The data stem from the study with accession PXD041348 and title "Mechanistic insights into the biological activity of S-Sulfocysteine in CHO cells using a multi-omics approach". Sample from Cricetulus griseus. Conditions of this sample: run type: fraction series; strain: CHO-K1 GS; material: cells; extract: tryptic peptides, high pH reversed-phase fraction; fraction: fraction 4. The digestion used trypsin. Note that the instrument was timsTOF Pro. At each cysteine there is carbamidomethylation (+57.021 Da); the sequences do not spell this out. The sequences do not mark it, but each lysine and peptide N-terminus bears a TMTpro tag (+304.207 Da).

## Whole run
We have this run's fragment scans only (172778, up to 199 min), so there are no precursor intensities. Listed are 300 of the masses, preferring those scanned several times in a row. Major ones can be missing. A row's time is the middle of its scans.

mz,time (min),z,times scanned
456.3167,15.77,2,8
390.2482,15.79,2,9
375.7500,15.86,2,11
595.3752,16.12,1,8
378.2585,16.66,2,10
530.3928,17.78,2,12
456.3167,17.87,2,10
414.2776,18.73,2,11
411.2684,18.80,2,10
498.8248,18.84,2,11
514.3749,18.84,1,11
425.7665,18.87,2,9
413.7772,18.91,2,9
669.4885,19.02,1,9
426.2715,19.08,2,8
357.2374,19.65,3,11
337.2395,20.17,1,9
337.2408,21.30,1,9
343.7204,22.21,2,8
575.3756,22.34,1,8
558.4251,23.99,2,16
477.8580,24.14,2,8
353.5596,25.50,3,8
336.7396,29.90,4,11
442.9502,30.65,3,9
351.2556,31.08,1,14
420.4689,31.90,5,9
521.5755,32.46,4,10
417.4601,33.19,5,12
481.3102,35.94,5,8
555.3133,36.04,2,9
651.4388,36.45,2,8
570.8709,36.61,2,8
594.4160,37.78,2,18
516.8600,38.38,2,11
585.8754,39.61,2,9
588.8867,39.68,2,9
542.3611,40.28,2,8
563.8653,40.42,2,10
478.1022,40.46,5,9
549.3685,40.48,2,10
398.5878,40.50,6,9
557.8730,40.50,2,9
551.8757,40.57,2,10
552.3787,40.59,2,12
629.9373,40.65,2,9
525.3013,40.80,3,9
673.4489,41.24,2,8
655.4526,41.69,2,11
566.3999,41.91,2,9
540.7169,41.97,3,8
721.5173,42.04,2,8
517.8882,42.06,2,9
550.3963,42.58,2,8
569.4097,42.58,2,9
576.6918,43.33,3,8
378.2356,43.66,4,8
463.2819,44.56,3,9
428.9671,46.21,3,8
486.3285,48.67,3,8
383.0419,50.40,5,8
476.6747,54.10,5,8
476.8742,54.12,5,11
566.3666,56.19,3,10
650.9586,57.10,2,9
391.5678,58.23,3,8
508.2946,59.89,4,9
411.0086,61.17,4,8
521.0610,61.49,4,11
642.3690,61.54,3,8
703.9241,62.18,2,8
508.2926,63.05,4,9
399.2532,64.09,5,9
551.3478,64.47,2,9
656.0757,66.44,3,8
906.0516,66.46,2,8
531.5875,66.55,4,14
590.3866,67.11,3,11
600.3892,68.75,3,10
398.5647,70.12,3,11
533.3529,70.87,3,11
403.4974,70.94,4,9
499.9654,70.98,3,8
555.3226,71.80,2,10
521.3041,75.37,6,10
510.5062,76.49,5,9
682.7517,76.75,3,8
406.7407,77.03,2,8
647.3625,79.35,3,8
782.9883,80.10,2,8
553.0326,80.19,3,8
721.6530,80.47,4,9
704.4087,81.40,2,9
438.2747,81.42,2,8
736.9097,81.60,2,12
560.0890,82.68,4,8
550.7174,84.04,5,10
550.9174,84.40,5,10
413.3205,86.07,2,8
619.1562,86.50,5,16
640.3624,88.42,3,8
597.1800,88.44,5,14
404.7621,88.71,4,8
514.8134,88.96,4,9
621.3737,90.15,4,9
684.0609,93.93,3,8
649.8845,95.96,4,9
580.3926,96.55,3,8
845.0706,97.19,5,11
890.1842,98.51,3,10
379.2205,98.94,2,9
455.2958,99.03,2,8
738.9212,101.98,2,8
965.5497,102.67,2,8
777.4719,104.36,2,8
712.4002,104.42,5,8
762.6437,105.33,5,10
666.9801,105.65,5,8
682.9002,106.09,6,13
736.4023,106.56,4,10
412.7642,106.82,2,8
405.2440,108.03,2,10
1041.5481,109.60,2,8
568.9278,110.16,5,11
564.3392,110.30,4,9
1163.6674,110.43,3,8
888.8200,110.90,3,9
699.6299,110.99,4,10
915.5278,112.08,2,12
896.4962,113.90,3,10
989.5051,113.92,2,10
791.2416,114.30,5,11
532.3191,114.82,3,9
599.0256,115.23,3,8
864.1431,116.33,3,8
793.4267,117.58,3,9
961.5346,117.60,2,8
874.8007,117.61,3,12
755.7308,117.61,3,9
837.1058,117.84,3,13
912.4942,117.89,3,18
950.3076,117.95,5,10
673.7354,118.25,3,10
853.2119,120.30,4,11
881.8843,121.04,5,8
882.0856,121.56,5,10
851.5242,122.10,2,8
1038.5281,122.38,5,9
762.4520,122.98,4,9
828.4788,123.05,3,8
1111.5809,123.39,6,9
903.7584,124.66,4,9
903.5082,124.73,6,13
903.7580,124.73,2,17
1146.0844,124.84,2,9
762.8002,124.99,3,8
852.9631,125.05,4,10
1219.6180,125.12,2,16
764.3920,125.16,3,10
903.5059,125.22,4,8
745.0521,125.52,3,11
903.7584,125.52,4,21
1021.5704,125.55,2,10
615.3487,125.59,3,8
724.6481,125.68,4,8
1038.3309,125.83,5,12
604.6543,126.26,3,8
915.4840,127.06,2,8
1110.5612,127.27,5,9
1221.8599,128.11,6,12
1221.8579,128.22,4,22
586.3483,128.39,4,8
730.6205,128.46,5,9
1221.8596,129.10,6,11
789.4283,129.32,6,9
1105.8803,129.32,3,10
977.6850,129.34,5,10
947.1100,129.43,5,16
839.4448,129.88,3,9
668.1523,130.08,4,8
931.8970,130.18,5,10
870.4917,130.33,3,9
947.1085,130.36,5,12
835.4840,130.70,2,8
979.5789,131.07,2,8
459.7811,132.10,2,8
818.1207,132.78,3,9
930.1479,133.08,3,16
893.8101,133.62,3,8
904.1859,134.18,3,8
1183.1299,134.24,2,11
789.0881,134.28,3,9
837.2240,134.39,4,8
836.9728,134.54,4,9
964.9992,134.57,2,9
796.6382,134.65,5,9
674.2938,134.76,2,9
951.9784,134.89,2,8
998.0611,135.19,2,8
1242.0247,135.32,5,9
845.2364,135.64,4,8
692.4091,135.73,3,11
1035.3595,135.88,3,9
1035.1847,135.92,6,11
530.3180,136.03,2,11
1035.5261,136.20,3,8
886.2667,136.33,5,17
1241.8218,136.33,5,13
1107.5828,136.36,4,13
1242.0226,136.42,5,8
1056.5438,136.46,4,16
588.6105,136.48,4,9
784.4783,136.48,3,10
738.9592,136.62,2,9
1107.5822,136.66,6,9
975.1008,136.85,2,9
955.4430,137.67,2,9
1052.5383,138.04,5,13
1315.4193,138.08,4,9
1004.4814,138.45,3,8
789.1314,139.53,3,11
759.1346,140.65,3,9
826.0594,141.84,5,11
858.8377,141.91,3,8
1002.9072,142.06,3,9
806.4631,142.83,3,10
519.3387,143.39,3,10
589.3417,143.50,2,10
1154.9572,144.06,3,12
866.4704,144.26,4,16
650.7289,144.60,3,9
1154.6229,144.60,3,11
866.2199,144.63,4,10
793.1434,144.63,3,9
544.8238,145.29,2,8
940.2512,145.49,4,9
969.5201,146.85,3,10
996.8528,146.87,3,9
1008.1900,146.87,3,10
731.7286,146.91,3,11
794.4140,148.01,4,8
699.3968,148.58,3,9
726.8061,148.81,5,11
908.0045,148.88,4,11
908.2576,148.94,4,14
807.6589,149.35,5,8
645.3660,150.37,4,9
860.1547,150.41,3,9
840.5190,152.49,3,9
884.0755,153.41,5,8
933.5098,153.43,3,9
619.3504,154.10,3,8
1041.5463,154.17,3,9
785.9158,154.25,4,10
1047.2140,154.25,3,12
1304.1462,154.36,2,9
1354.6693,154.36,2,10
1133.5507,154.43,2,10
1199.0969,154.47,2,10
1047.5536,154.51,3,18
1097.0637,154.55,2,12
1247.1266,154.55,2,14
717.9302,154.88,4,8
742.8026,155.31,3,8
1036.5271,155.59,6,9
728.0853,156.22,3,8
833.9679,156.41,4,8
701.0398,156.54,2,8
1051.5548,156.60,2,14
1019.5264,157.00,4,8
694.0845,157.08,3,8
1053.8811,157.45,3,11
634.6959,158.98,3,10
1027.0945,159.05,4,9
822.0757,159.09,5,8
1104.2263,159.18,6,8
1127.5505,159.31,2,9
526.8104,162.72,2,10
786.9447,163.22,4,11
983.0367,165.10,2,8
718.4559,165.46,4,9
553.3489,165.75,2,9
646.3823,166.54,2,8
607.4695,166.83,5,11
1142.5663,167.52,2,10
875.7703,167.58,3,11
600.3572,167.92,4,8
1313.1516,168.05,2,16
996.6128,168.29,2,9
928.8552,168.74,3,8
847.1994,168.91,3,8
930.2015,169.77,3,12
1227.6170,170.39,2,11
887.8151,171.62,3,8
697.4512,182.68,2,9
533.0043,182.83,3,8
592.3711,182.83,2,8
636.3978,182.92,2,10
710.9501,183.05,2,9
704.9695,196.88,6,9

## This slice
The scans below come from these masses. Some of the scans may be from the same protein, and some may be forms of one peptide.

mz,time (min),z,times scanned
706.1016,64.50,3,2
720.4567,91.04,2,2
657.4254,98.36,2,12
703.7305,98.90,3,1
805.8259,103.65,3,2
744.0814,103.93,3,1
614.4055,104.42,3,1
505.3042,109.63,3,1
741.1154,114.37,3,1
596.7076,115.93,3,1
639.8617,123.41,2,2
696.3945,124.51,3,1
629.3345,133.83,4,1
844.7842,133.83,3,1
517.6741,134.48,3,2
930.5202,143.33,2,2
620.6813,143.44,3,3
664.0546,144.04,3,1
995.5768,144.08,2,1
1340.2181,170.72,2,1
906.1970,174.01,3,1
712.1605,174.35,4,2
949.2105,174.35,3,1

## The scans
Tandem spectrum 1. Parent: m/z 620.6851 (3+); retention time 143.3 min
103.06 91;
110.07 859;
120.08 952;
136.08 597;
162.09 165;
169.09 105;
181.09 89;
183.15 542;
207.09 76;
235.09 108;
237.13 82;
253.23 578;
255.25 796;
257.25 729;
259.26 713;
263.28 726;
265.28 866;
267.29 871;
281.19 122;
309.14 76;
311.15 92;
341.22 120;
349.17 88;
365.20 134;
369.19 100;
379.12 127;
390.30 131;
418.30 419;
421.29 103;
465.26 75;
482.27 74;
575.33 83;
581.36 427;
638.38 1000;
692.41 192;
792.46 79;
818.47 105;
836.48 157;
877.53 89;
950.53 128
Peptide matches:
1) LYGPTNFAPIINHV (confident, 99%)
Source protein: Copine-1 (LOC100756430, A0A9J7H1G1)
Ion assignments: [(638.38, "b3"), (120.08, "Imm-F"), (110.07, "Imm-H"), (136.08, "Imm-Y"), (581.36, "b2"), (418.30, "b1"), (692.41, "y6"), (836.48, "b5"), (390.30, "a1"), (950.53, "b6"), (818.47, "b5-H2O"), (369.19, "y3"), (575.33, "int. PIINH"), (237.13, "y2-H2O"), (482.27, "y4")]

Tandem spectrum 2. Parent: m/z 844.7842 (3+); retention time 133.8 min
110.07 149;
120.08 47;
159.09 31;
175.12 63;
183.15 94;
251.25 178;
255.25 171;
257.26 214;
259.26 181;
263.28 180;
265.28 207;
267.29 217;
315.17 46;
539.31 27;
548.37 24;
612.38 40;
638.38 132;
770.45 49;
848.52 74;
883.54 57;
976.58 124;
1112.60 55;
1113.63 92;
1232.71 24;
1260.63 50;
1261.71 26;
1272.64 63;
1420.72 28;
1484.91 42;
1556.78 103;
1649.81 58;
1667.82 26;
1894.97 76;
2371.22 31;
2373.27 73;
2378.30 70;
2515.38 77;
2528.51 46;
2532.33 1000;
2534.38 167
Peptide matches:
1) FSVPLQHFCGGDLGTPIQVR (confident, 99%)
Source protein: Copine-1 (LOC100756430, A0A9J7H1G1)
Ion assignments: [(2532.33, "prec"), (110.07, "Imm-H"), (638.38, "b3"), (976.58, "b6"), (1556.78, "y14"), (1113.63, "b7"), (1894.97, "y17"), (848.52, "b5"), (175.12, "y1"), (1272.64, "y12"), (1649.81, "b12"), (883.54, "y8"), (1112.60, "y11"), (770.45, "y7"), (120.08, "Imm-F"), (612.38, "y5"), (1420.72, "b9"), (539.31, "b2"), (1667.82, "y15-NH3")]

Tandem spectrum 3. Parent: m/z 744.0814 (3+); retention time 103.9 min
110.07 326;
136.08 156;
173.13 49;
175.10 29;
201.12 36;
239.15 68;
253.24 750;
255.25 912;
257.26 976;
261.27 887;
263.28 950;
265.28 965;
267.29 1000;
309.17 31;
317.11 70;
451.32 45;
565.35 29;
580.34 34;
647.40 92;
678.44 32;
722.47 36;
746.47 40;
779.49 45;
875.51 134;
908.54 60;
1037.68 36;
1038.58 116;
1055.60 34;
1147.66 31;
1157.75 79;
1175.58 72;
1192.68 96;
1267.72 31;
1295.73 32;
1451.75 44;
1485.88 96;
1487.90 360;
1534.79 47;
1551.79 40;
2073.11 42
Peptide matches:
1) TLQVEYHFETVQK (probable, 90%)
Source protein: Copine-1 (LOC100756430, A0A9J7H1G1)
Ion assignments: [(110.07, "Imm-H"), (136.08, "Imm-Y"), (875.51, "b5"), (1038.58, "b6"), (647.40, "b3"), (908.54, "y5"), (1534.79, "b10-H2O"), (451.32, "y1"), (779.49, "y4"), (1451.75, "b9"), (746.47, "b4"), (1055.60, "y6"), (678.44, "y3")]

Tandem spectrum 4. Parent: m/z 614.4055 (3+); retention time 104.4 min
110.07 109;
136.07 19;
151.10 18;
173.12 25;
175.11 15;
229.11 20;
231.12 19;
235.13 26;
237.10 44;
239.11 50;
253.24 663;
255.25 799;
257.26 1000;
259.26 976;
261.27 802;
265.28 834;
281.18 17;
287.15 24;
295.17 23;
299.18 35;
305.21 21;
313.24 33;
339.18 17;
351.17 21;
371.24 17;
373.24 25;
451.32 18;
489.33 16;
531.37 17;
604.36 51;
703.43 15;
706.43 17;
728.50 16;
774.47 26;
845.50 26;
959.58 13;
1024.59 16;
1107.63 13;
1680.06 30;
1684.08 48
Peptide matches:
1) ALDVAALKK (probable, 90%)
Source protein: Transmembrane protein 214 (Tmem214, A0A8C2MYY7)
Ion assignments: [(604.36, "b3"), (845.50, "b6"), (774.47, "b5"), (305.21, "cleaved tag"), (451.32, "y1"), (489.33, "b2"), (703.43, "b4")]

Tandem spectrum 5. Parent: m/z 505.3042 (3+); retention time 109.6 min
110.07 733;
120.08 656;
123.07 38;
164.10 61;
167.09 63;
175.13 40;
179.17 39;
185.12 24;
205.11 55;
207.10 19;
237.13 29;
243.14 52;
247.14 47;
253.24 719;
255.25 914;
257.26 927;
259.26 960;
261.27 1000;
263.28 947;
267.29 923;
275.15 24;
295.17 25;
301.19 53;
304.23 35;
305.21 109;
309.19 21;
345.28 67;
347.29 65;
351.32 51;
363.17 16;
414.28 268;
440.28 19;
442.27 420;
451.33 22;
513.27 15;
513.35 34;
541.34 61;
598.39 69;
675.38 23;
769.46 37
Peptide matches:
1) HVIDFFK (confident, 99%)
Source protein: Copine-1 (LOC100756430, A0A9J7H1G1)
Ion assignments: [(110.07, "Imm-H"), (120.08, "Imm-F"), (442.27, "b1"), (414.28, "a1"), (305.21, "cleaved tag"), (598.39, "y2"), (541.34, "b2"), (769.46, "b4"), (513.35, "a2"), (451.33, "y1")]

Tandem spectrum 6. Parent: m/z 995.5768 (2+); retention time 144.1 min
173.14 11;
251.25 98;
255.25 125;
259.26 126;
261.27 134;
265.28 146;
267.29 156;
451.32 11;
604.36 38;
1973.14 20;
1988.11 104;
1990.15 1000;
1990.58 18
Peptide matches:
1) AEVPTQLVSYFK (possible, 60%)
2) anything else (possible, 40%)
Source protein: Copine-1 (LOC100756430, A0A9J7H1G1), if the peptide is right
Ion assignments: [(1990.15, "prec"), (604.36, "b3"), (451.32, "y1")]

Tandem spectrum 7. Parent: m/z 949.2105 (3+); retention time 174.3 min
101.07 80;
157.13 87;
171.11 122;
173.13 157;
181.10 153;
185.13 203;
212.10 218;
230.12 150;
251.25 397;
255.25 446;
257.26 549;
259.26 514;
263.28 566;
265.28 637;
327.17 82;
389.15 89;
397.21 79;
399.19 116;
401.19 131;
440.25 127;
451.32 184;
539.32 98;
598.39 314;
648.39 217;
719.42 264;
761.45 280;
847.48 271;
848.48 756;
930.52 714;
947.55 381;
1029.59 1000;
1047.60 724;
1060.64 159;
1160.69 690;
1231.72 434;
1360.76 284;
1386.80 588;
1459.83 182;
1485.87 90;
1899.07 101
Peptide matches:
1) ETLAQTVLAEVPTQLVSYFK (confident, 99%)
Source protein: Copine-1 (LOC100756430, A0A9J7H1G1)
Ion assignments: [(1029.59, "b7-H2O"), (848.48, "y4"), (1047.60, "b7"), (930.52, "b6-H2O"), (1160.69, "b8"), (1386.80, "y9"), (1231.72, "b9"), (947.55, "y5"), (598.39, "y2"), (1360.76, "b10"), (761.45, "y3"), (847.48, "b5"), (719.42, "b4"), (648.39, "b3"), (185.13, "int. LA"), (451.32, "y1"), (1459.83, "b11"), (1060.64, "y6"), (440.25, "int. PTQL"), (1899.07, "b15"), (539.32, "int. PTQLV"), (1485.87, "y10"), (157.13, "int. LA-CO"), (327.17, "int. PTQ"), (101.07, "Imm-Q")]

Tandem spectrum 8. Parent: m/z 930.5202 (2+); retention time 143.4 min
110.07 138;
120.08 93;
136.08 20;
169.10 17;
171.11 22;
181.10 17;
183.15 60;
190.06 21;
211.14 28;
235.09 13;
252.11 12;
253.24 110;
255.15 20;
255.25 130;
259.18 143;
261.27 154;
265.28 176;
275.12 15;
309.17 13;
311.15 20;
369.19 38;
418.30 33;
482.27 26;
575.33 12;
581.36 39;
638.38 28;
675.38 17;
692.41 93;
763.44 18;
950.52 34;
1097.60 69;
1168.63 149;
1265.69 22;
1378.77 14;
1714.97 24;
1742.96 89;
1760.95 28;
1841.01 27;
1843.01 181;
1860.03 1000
The same neutral mass as scan 1, in a different charge state and at about the same time. Recurring here: that scan's b1, b2, b3, b6, y3, y4 and y6.
Peptide matches:
1) LYGPTNFAPIINHV (confident, 99%)
Source protein: Copine-1 (LOC100756430, A0A9J7H1G1)
Ion assignments: [(1860.03, "prec"), (1168.63, "b8"), (110.07, "Imm-H"), (120.08, "Imm-F"), (692.41, "y6"), (1742.96, "b13"), (1097.60, "b7"), (581.36, "b2"), (369.19, "y3"), (950.52, "b6"), (418.30, "b1"), (638.38, "b3"), (482.27, "y4"), (1714.97, "a13"), (1265.69, "b9"), (136.08, "Imm-Y"), (255.15, "y2"), (763.44, "y7"), (675.38, "y6-NH3"), (1378.77, "b10"), (575.33, "int. PIINH")]

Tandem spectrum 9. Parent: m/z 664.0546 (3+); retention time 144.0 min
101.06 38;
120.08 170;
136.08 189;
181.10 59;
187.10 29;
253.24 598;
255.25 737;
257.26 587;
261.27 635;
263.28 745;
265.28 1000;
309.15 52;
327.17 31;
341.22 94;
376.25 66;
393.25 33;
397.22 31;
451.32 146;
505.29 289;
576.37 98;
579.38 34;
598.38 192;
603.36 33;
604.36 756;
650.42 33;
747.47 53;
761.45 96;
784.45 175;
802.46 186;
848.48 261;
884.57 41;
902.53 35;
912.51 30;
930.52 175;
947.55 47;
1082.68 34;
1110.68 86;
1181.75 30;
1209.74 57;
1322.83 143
Compared with scan 7, this peptide measures about 855.47 Da lighter. Shared peaks include that scan's y1, y2, y3, y4 and y5. Moved by the same mass: that scan's b9 to 376.25 (b1 here), b10 to 505.29 (b2 here), b11 to 604.36 (b3 here).
Peptide matches:
1) AEVPTQLVSYFK (confident, 99%)
Source protein: Copine-1 (LOC100756430, A0A9J7H1G1)
Ion assignments: [(604.36, "b3"), (505.29, "b2"), (848.48, "y4"), (598.38, "y2"), (136.08, "Imm-Y"), (802.46, "b5"), (930.52, "b6"), (784.45, "b5-H2O"), (120.08, "Imm-F"), (451.32, "y1"), (576.37, "a3"), (761.45, "y3"), (376.25, "b1"), (309.15, "int. PTQ-H2O"), (947.55, "y5"), (902.53, "a6"), (327.17, "int. PTQ"), (912.51, "b6-H2O")]

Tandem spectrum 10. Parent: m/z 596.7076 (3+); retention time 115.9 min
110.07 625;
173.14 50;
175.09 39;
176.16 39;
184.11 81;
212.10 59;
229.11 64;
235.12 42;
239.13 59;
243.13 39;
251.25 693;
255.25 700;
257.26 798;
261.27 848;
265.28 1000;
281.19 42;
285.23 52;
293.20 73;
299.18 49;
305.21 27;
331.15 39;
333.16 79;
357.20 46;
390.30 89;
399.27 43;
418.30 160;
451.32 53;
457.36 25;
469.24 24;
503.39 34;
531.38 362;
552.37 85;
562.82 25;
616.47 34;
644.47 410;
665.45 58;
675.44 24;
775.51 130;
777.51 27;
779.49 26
Peptide matches:
1) LLLMHPNLTK (confident, 99%)
Source protein: Transmembrane protein 214 (Tmem214, A0A8C2MYY7)
Ion assignments: [(110.07, "Imm-H"), (644.47, "b3"), (531.38, "b2"), (418.30, "b1"), (775.51, "b4"), (390.30, "a1"), (552.37, "y2"), (665.45, "y3"), (451.32, "y1"), (616.47, "a3"), (503.39, "a2"), (305.21, "cleaved tag"), (779.49, "y4")]

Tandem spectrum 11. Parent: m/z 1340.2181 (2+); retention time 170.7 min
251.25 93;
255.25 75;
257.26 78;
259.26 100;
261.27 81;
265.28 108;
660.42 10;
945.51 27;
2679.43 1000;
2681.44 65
Peptide matches:
1) ELLGSLTQCLTVDPLSTSVWR (possible, 60%)
2) anything else (possible, 40%)
Source protein: Transmembrane protein 214 (Tmem214, A0A8C2MYY7), if the peptide is right
Ion assignments: [(2679.43, "prec"), (945.51, "y8"), (660.42, "b3")]

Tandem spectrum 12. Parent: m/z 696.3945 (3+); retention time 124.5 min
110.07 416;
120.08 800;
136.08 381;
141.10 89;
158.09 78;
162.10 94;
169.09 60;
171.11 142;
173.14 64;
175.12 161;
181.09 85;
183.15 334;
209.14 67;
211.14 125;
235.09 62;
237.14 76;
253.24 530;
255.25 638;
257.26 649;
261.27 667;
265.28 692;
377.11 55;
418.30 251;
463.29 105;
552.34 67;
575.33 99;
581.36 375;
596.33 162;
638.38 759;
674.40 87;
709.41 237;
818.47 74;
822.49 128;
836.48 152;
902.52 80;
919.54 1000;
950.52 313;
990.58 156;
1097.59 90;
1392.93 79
Against scan 1, the neutral mass is about 227.13 Da heavier. Shared peaks include scan 1's b1, b2, b3, b5 and b6. Moved by the same mass: that scan's y3 to 596.33 (y5 here), y4 to 709.41 (y6 here), y6 to 919.54 (y8 here).
Peptide matches:
1) LYGPTNFAPIINHVAR (confident, 99%)
Source protein: Copine-1 (LOC100756430, A0A9J7H1G1)
Ion assignments: [(919.54, "y8"), (120.08, "Imm-F"), (638.38, "b3"), (110.07, "Imm-H"), (136.08, "Imm-Y"), (581.36, "b2"), (950.52, "b6"), (418.30, "b1"), (709.41, "y6"), (596.33, "y5"), (175.12, "y1"), (990.58, "y9"), (836.48, "b5"), (171.11, "int. VA"), (822.49, "y7"), (575.33, "int. PIINH"), (1097.59, "b7"), (674.40, "int. PIINHV"), (902.52, "y8-NH3"), (158.09, "y1-NH3"), (818.47, "b5-H2O")]

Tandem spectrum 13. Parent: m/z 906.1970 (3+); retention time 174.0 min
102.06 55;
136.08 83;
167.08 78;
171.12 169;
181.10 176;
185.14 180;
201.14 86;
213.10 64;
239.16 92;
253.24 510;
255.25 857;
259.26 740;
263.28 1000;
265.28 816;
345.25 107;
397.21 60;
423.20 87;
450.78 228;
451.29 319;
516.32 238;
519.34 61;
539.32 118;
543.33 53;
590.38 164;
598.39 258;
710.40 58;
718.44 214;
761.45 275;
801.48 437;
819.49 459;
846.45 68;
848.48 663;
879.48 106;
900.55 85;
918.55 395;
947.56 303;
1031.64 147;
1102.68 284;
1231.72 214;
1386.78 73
Compared with scan 7, this peptide measures about 129.04 Da lighter. Recurring here: that scan's y2, y3, y4, y5 and y9. Moved by the same mass: that scan's b3 to 519.34 (b2 here), b4 to 590.38 (b3 here), b5 to 718.44 (b4 here), b7 to 918.55 (b6 here), b8 to 1031.64 (b7 here).
Peptide matches:
1) TLAQTVLAEVPTQLVSYFK (confident, 99%)
Source protein: Copine-1 (LOC100756430, A0A9J7H1G1)
Ion assignments: [(848.48, "y4"), (819.49, "b5"), (801.48, "b5-H2O"), (918.55, "b6"), (947.56, "y5"), (1102.68, "b8"), (761.45, "y3"), (598.39, "y2"), (718.44, "b4"), (1231.72, "b9"), (590.38, "b3"), (1031.64, "b7"), (539.32, "int. PTQLV"), (900.55, "b6-H2O"), (136.08, "Imm-Y"), (1386.78, "y9"), (519.34, "b2")]

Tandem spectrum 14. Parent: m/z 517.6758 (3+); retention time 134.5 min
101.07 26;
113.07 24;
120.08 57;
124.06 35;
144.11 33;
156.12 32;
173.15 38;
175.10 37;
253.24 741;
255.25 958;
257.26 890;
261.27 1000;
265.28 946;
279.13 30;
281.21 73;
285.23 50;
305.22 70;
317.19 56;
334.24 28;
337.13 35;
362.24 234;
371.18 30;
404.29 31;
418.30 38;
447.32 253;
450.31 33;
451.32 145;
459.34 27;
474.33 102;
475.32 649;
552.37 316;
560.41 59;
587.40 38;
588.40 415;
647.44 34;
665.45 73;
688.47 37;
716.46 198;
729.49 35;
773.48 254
Peptide matches:
1) GIIQGLLTK (confident, 99%)
Source protein: Transmembrane protein 214 (Tmem214, A0A8C2MYY7)
Ion assignments: [(475.32, "b2"), (588.40, "b3"), (552.37, "y2"), (773.48, "b5"), (447.32, "a2"), (362.24, "b1"), (716.46, "b4"), (451.32, "y1"), (665.45, "y3"), (560.41, "a3"), (688.47, "a4"), (647.44, "y3-H2O"), (334.24, "a1"), (101.07, "Imm-Q")]

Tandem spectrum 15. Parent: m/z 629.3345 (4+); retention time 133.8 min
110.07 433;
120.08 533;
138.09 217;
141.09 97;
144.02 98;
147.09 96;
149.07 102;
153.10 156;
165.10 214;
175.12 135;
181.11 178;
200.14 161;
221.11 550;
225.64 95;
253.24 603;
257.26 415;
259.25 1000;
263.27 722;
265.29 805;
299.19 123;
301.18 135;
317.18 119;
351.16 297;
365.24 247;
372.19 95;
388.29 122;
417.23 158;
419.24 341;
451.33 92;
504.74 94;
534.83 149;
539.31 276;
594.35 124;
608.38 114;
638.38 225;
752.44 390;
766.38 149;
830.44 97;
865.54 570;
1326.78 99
Peptide matches: no confident match

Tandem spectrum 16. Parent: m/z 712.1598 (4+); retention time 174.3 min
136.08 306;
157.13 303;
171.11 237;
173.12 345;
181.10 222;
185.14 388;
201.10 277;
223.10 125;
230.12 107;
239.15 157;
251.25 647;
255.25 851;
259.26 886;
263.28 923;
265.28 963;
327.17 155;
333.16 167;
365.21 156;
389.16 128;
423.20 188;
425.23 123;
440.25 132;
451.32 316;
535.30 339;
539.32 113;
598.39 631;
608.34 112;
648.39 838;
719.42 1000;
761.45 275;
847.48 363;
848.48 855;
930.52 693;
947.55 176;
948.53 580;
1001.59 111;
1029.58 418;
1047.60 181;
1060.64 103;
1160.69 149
Same neutral mass as scan 7, in a different charge state and at about the same time. Recurring here: that scan's b7, b8, y1, y2, y3, y4, y5 and y6.
Peptide matches:
1) ETLAQTVLAEVPTQLVSYFK (confident, 99%)
Source protein: Copine-1 (LOC100756430, A0A9J7H1G1)
Ion assignments: [(719.42, "b4"), (848.48, "y4"), (648.39, "b3"), (930.52, "b6-H2O"), (598.39, "y2"), (948.53, "b6"), (1029.58, "b7-H2O"), (847.48, "b5"), (535.30, "b2"), (451.32, "y1"), (136.08, "Imm-Y"), (761.45, "y3"), (1047.60, "b7"), (947.55, "y5"), (327.17, "int. PTQ"), (1160.69, "b8"), (440.25, "int. PTQL"), (539.32, "int. PTQLV"), (1060.64, "y6")]

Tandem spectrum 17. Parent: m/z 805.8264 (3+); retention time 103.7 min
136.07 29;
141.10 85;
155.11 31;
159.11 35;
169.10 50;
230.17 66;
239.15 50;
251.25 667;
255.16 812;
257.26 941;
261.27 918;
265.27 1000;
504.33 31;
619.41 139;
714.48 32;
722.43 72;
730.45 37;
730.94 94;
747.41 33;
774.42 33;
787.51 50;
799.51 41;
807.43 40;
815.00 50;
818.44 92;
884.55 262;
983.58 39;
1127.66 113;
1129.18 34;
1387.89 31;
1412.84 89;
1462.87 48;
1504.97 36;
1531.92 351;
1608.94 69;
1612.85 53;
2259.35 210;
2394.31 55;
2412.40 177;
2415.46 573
Peptide matches:
1) AQGWAPLKAPPAPAK (confident, 99%)
Source protein: Copine-1 (LOC100756430, A0A9J7H1G1)
Ion assignments: [(2415.46, "prec"), (1531.92, "b9"), (884.55, "y6"), (619.41, "y3"), (730.94, "b8²⁺"), (818.44, "b5"), (722.43, "b8-NH3²⁺"), (815.00, "b10²⁺"), (787.51, "y5"), (799.51, "y10²⁺"), (747.41, "b4"), (1387.89, "y8")]

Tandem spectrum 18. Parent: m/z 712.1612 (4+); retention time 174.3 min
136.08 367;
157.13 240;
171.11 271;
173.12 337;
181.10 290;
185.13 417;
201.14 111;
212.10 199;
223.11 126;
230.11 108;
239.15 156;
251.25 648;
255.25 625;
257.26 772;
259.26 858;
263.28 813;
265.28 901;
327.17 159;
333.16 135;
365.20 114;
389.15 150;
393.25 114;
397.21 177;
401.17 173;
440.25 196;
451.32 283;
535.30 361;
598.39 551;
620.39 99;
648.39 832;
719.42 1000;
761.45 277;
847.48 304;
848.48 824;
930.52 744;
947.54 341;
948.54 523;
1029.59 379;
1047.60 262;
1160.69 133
The same precursor as scan 16 and at about the same time. Recurring here: that scan's b5, b6, b7, b8, y1, y2, y3 and y4.
Peptide matches:
1) ETLAQTVLAEVPTQLVSYFK (confident, 99%)
Source protein: Copine-1 (LOC100756430, A0A9J7H1G1)
Ion assignments: [(719.42, "b4"), (648.39, "b3"), (848.48, "y4"), (930.52, "b6-H2O"), (598.39, "y2"), (948.54, "b6"), (1029.59, "b7-H2O"), (136.08, "Imm-Y"), (535.30, "b2"), (847.48, "b5"), (451.32, "y1"), (761.45, "y3"), (1047.60, "b7"), (212.10, "int. QT-H2O"), (440.25, "int. PTQL"), (327.17, "int. PTQ"), (1160.69, "b8"), (230.11, "int. QT"), (620.39, "a3")]

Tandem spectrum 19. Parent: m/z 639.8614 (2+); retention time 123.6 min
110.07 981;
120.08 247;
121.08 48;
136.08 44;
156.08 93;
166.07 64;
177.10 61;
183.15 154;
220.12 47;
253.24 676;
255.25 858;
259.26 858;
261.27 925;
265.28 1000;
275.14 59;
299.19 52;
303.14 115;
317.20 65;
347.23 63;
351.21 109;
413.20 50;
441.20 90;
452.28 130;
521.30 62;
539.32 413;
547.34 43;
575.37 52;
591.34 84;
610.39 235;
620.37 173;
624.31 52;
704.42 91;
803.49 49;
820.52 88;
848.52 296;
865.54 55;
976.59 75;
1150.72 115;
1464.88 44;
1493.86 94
Relative to scan 2, the neutral mass is about 1253.62 Da lighter. Recurring here: that scan's b2, b5 and b6. Moved by the same mass: scan 2's y14 to 303.14 (y2 here).
Peptide matches:
1) FSVPLQHF (probable, 95%)
Source protein: Copine-1 (LOC100756430, A0A9J7H1G1)
Ion assignments: [(110.07, "Imm-H"), (539.32, "b2"), (848.52, "b5"), (120.08, "Imm-F"), (610.39, "a3"), (620.37, "b3-H2O"), (452.28, "b1"), (303.14, "y2"), (820.52, "a5"), (976.59, "b6"), (521.30, "b2-H2O"), (624.31, "y5-NH3"), (413.20, "y3-H2O")]

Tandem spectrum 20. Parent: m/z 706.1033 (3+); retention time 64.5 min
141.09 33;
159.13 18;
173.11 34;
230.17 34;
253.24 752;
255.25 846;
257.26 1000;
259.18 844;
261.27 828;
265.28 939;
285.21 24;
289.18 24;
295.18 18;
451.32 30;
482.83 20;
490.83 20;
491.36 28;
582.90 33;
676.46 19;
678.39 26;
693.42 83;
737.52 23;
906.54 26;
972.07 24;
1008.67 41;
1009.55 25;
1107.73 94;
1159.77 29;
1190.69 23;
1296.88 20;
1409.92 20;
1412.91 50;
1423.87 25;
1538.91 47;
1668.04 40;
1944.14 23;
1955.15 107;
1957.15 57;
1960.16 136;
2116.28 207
Peptide matches:
1) KVTAVTSQNQK (probable, 90%)
Source protein: Transmembrane protein 214 (Tmem214, A0A8C2MYY7)
Ion assignments: [(2116.28, "prec"), (1107.73, "b5"), (693.42, "y3"), (1008.67, "b4"), (451.32, "y1"), (1009.55, "y6"), (1423.87, "b8"), (737.52, "b1")]

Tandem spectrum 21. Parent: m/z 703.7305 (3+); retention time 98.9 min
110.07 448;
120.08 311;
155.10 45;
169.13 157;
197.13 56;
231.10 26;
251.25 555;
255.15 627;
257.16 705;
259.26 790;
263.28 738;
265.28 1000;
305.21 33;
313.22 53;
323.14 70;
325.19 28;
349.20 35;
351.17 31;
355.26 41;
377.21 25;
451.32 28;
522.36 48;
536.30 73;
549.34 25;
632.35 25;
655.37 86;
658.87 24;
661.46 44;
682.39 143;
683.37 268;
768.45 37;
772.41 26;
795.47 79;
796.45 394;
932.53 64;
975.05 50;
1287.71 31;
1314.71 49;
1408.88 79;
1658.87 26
Peptide matches:
1) SSGFLPVGQHLCAK (confident, 99%)
Source protein: Transmembrane protein 214 (Tmem214, A0A8C2MYY7)
Ion assignments: [(110.07, "Imm-H"), (796.45, "b5"), (120.08, "Imm-F"), (683.37, "b4"), (682.39, "y3"), (655.37, "a4"), (795.47, "y4"), (536.30, "b3"), (932.53, "y5"), (1314.71, "b10"), (522.36, "y2"), (768.45, "a5"), (305.21, "cleaved tag"), (451.32, "y1"), (1658.87, "b13"), (632.35, "int. PVGQHL")]

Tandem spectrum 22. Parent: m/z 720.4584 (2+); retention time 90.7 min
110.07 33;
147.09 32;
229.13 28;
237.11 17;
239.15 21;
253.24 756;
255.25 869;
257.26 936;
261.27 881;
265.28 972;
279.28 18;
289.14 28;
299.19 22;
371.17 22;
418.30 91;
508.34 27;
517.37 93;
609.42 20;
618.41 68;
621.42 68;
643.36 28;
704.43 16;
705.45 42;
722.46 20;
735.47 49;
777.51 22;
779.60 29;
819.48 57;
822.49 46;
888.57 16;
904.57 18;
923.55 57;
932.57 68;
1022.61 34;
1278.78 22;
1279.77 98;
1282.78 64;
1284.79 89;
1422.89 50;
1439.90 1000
Peptide matches:
1) IVTSNLGK (probable, 90%)
Source protein: Transmembrane protein 214 (Tmem214, A0A8C2MYY7)
Ion assignments: [(1439.90, "prec"), (517.37, "b2"), (418.30, "b1"), (621.42, "y3"), (618.41, "b3"), (932.57, "b6"), (819.48, "b5"), (923.55, "y6"), (735.47, "y4"), (822.49, "y5"), (705.45, "b4"), (1022.61, "y7"), (508.34, "y2")]

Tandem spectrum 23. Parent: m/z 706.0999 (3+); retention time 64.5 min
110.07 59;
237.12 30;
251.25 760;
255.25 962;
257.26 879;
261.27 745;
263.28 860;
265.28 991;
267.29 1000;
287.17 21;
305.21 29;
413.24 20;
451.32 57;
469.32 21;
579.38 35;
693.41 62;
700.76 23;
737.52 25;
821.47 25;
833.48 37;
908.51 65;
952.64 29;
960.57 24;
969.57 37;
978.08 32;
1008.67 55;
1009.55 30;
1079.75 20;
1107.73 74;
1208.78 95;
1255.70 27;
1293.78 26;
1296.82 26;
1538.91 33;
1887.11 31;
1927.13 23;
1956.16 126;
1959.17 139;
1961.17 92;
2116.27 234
Same precursor as scan 20 and at about the same time. Shared peaks include that scan's b1, b4, b5, y1, y3 and y6.
Peptide matches:
1) KVTAVTSQNQK (probable, 90%)
Source protein: Transmembrane protein 214 (Tmem214, A0A8C2MYY7)
Ion assignments: [(2116.27, "prec"), (1208.78, "b6"), (1107.73, "b5"), (908.51, "y5"), (693.41, "y3"), (451.32, "y1"), (1008.67, "b4"), (833.48, "b10²⁺"), (579.38, "y2"), (1009.55, "y6"), (305.21, "cleaved tag"), (737.52, "b1"), (821.47, "y4"), (469.32, "b3²⁺")]

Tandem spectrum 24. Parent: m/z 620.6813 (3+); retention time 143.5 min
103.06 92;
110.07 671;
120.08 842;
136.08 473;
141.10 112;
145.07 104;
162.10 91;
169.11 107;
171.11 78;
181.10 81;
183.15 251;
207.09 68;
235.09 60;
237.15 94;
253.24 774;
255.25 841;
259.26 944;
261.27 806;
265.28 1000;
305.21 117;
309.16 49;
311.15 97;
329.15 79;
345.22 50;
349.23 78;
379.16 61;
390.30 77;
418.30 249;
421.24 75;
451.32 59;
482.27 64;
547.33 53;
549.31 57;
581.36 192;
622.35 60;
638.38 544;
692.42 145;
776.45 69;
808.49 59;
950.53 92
The same neutral mass as scan 8, at another charge and at about the same time. Recurring here: scan 8's b1, b2, b3, b6 and y4.
Peptide matches:
1) LYGPTNFAPIINHV (likely, 80%)
2) anything else (unlikely, 20%)
Source protein: Copine-1 (LOC100756430, A0A9J7H1G1), if the peptide is right
Ion assignments: [(120.08, "Imm-F"), (110.07, "Imm-H"), (638.38, "b3"), (136.08, "Imm-Y"), (418.30, "b1"), (581.36, "b2"), (305.21, "cleaved tag"), (950.53, "b6"), (390.30, "a1"), (482.27, "y4")]

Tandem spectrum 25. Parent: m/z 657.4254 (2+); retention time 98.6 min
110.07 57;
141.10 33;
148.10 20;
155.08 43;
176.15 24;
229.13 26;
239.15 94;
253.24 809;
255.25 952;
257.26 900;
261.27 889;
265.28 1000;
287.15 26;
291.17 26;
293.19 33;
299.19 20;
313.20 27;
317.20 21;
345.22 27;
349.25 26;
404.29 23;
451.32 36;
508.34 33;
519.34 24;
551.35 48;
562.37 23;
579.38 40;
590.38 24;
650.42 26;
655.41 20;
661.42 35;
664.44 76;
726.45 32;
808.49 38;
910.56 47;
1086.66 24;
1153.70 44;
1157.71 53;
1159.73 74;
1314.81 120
Peptide matches:
1) VLAFGAK (unlikely, 30%)
2) AVIAFGK (unlikely, 20%)
3) anything else (possible, 50%)
Source protein: Transmembrane protein 214 (Tmem214, A0A8C2MYY7), if the peptide is right
Ion assignments (first sequence): [(910.56, "y6"), (579.38, "y3"), (451.32, "y1"), (726.45, "y4"), (404.29, "b1")]

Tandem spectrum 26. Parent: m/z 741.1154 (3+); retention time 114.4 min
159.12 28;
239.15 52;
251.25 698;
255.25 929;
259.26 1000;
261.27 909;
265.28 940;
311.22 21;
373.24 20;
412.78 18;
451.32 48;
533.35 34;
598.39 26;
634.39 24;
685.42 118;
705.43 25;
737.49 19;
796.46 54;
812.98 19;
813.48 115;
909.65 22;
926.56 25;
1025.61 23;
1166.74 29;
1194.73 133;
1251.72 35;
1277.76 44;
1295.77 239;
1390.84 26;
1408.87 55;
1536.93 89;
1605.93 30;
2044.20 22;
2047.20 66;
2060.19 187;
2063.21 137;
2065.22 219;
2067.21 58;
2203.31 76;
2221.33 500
Peptide matches:
1) KSLQETIQSFK (confident, 99%)
Source protein: Transmembrane protein 214 (Tmem214, A0A8C2MYY7)
Ion assignments: [(2221.33, "prec"), (1295.77, "b6"), (1194.73, "b5"), (685.42, "y3"), (813.48, "y4"), (1536.93, "b8"), (1408.87, "b7"), (796.46, "y4-NH3"), (451.32, "y1"), (1277.76, "b6-H2O"), (533.35, "b4²⁺"), (1605.93, "b9-H2O"), (1166.74, "a5"), (1390.84, "b7-H2O"), (598.39, "y2"), (926.56, "y5"), (909.65, "a3"), (412.78, "b2²⁺")]

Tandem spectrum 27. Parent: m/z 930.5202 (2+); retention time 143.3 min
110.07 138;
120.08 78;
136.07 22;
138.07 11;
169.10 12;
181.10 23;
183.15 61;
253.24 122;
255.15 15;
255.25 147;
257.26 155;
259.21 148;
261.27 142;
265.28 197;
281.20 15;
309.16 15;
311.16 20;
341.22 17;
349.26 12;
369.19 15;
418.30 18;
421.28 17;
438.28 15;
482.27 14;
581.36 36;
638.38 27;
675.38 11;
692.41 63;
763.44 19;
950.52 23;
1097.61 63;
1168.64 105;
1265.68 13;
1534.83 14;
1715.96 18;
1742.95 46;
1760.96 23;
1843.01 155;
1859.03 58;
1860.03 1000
The same precursor as scan 8 and at about the same time. The peaks in common include scan 8's b8, b9, b13, y2, y3, y4, y6 and y7.
Peptide matches:
1) LYGPTNFAPIINHV (confident, 99%)
Source protein: Copine-1 (LOC100756430, A0A9J7H1G1)
Ion assignments: [(1860.03, "prec"), (110.07, "Imm-H"), (1168.64, "b8"), (120.08, "Imm-F"), (692.41, "y6"), (1097.61, "b7"), (1742.95, "b13"), (581.36, "b2"), (638.38, "b3"), (950.52, "b6"), (136.07, "Imm-Y"), (763.44, "y7"), (418.30, "b1"), (341.22, "int. IIN"), (255.15, "y2"), (369.19, "y3"), (482.27, "y4"), (1265.68, "b9"), (675.38, "y6-NH3")]

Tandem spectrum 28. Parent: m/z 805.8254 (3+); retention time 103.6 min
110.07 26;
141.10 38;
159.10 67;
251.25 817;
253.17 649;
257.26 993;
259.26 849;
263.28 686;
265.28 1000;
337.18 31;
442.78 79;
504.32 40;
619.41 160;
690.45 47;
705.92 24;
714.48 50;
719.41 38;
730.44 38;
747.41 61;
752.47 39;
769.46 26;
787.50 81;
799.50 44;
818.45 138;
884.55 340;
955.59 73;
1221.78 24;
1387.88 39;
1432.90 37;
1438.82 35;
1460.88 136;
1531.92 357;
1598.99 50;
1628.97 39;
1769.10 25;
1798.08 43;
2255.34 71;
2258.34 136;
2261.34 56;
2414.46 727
The same precursor as scan 17 and at about the same time. The peaks in common include that scan's b4, b5, b9, y3, y5, y6 and y8.
Peptide matches:
1) AQGWAPLKAPPAPAK (confident, 99%)
Source protein: Copine-1 (LOC100756430, A0A9J7H1G1)
Ion assignments: [(253.17, "y2-NH3²⁺"), (1531.92, "b9"), (884.55, "y6"), (619.41, "y3"), (818.45, "b5"), (1460.88, "b8"), (787.50, "y5"), (442.78, "y6²⁺"), (955.59, "y7"), (747.41, "b4"), (714.48, "int. APLK"), (690.45, "y4"), (1387.88, "y8"), (1628.97, "b10"), (719.41, "a4"), (337.18, "int. APPA")]

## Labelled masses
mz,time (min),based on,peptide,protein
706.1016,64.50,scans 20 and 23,KVTAVTSQNQK,Tmem214
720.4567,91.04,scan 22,IVTSNLGK,Tmem214
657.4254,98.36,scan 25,VLAFGAK (only a guess),"Tmem214, if the peptide is right"
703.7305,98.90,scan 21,SSGFLPVGQHLCAK,Tmem214
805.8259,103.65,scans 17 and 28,AQGWAPLKAPPAPAK,Copine-1 (A0A9J7H1G1)
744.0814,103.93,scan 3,TLQVEYHFETVQK,Copine-1 (A0A9J7H1G1)
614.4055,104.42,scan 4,ALDVAALKK,Tmem214
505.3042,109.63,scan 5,HVIDFFK,Copine-1 (A0A9J7H1G1)
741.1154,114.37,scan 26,KSLQETIQSFK,Tmem214
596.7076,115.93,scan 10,LLLMHPNLTK,Tmem214
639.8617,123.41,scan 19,FSVPLQHF,Copine-1 (A0A9J7H1G1)
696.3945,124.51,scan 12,LYGPTNFAPIINHVAR,Copine-1 (A0A9J7H1G1)
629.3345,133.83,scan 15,unlabelled,-
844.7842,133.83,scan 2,FSVPLQHFCGGDLGTPIQVR,Copine-1 (A0A9J7H1G1)
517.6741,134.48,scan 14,GIIQGLLTK,Tmem214
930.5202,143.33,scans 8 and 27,LYGPTNFAPIINHV,Copine-1 (A0A9J7H1G1)
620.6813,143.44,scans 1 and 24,LYGPTNFAPIINHV,Copine-1 (A0A9J7H1G1)
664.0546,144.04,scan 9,AEVPTQLVSYFK,Copine-1 (A0A9J7H1G1)
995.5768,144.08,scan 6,AEVPTQLVSYFK (uncertain),"Copine-1 (A0A9J7H1G1), if the peptide is right"
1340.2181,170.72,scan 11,ELLGSLTQCLTVDPLSTSVWR (uncertain),"Tmem214, if the peptide is right"
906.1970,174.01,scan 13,TLAQTVLAEVPTQLVSYFK,Copine-1 (A0A9J7H1G1)
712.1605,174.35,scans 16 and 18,ETLAQTVLAEVPTQLVSYFK,Copine-1 (A0A9J7H1G1)
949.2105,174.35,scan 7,ETLAQTVLAEVPTQLVSYFK,Copine-1 (A0A9J7H1G1)

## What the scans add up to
- Scans 1, 2, 3, 5, 7, 8, 9, 12, 13, 16, 17, 18, 19, 27 and 28: 10 peptides of Copine-1 (LOC100756430, A0A9J7H1G1). These scans cover residues 445-451, 987-999, 1118-1137, 1311-1326 and 1421-1455 of its 1463 residues. Scans 6 and 24 may belong here too.
- Scans 4, 10, 14, 20, 21, 22, 23 and 26: 7 peptides of Transmembrane protein 214 (Tmem214, A0A8C2MYY7). These scans cover residues 93-103, 116-124, 179-187, 232-239, 300-309, 433-443 and 517-530 of its 686 residues. Scans 11 and 25 may belong here too.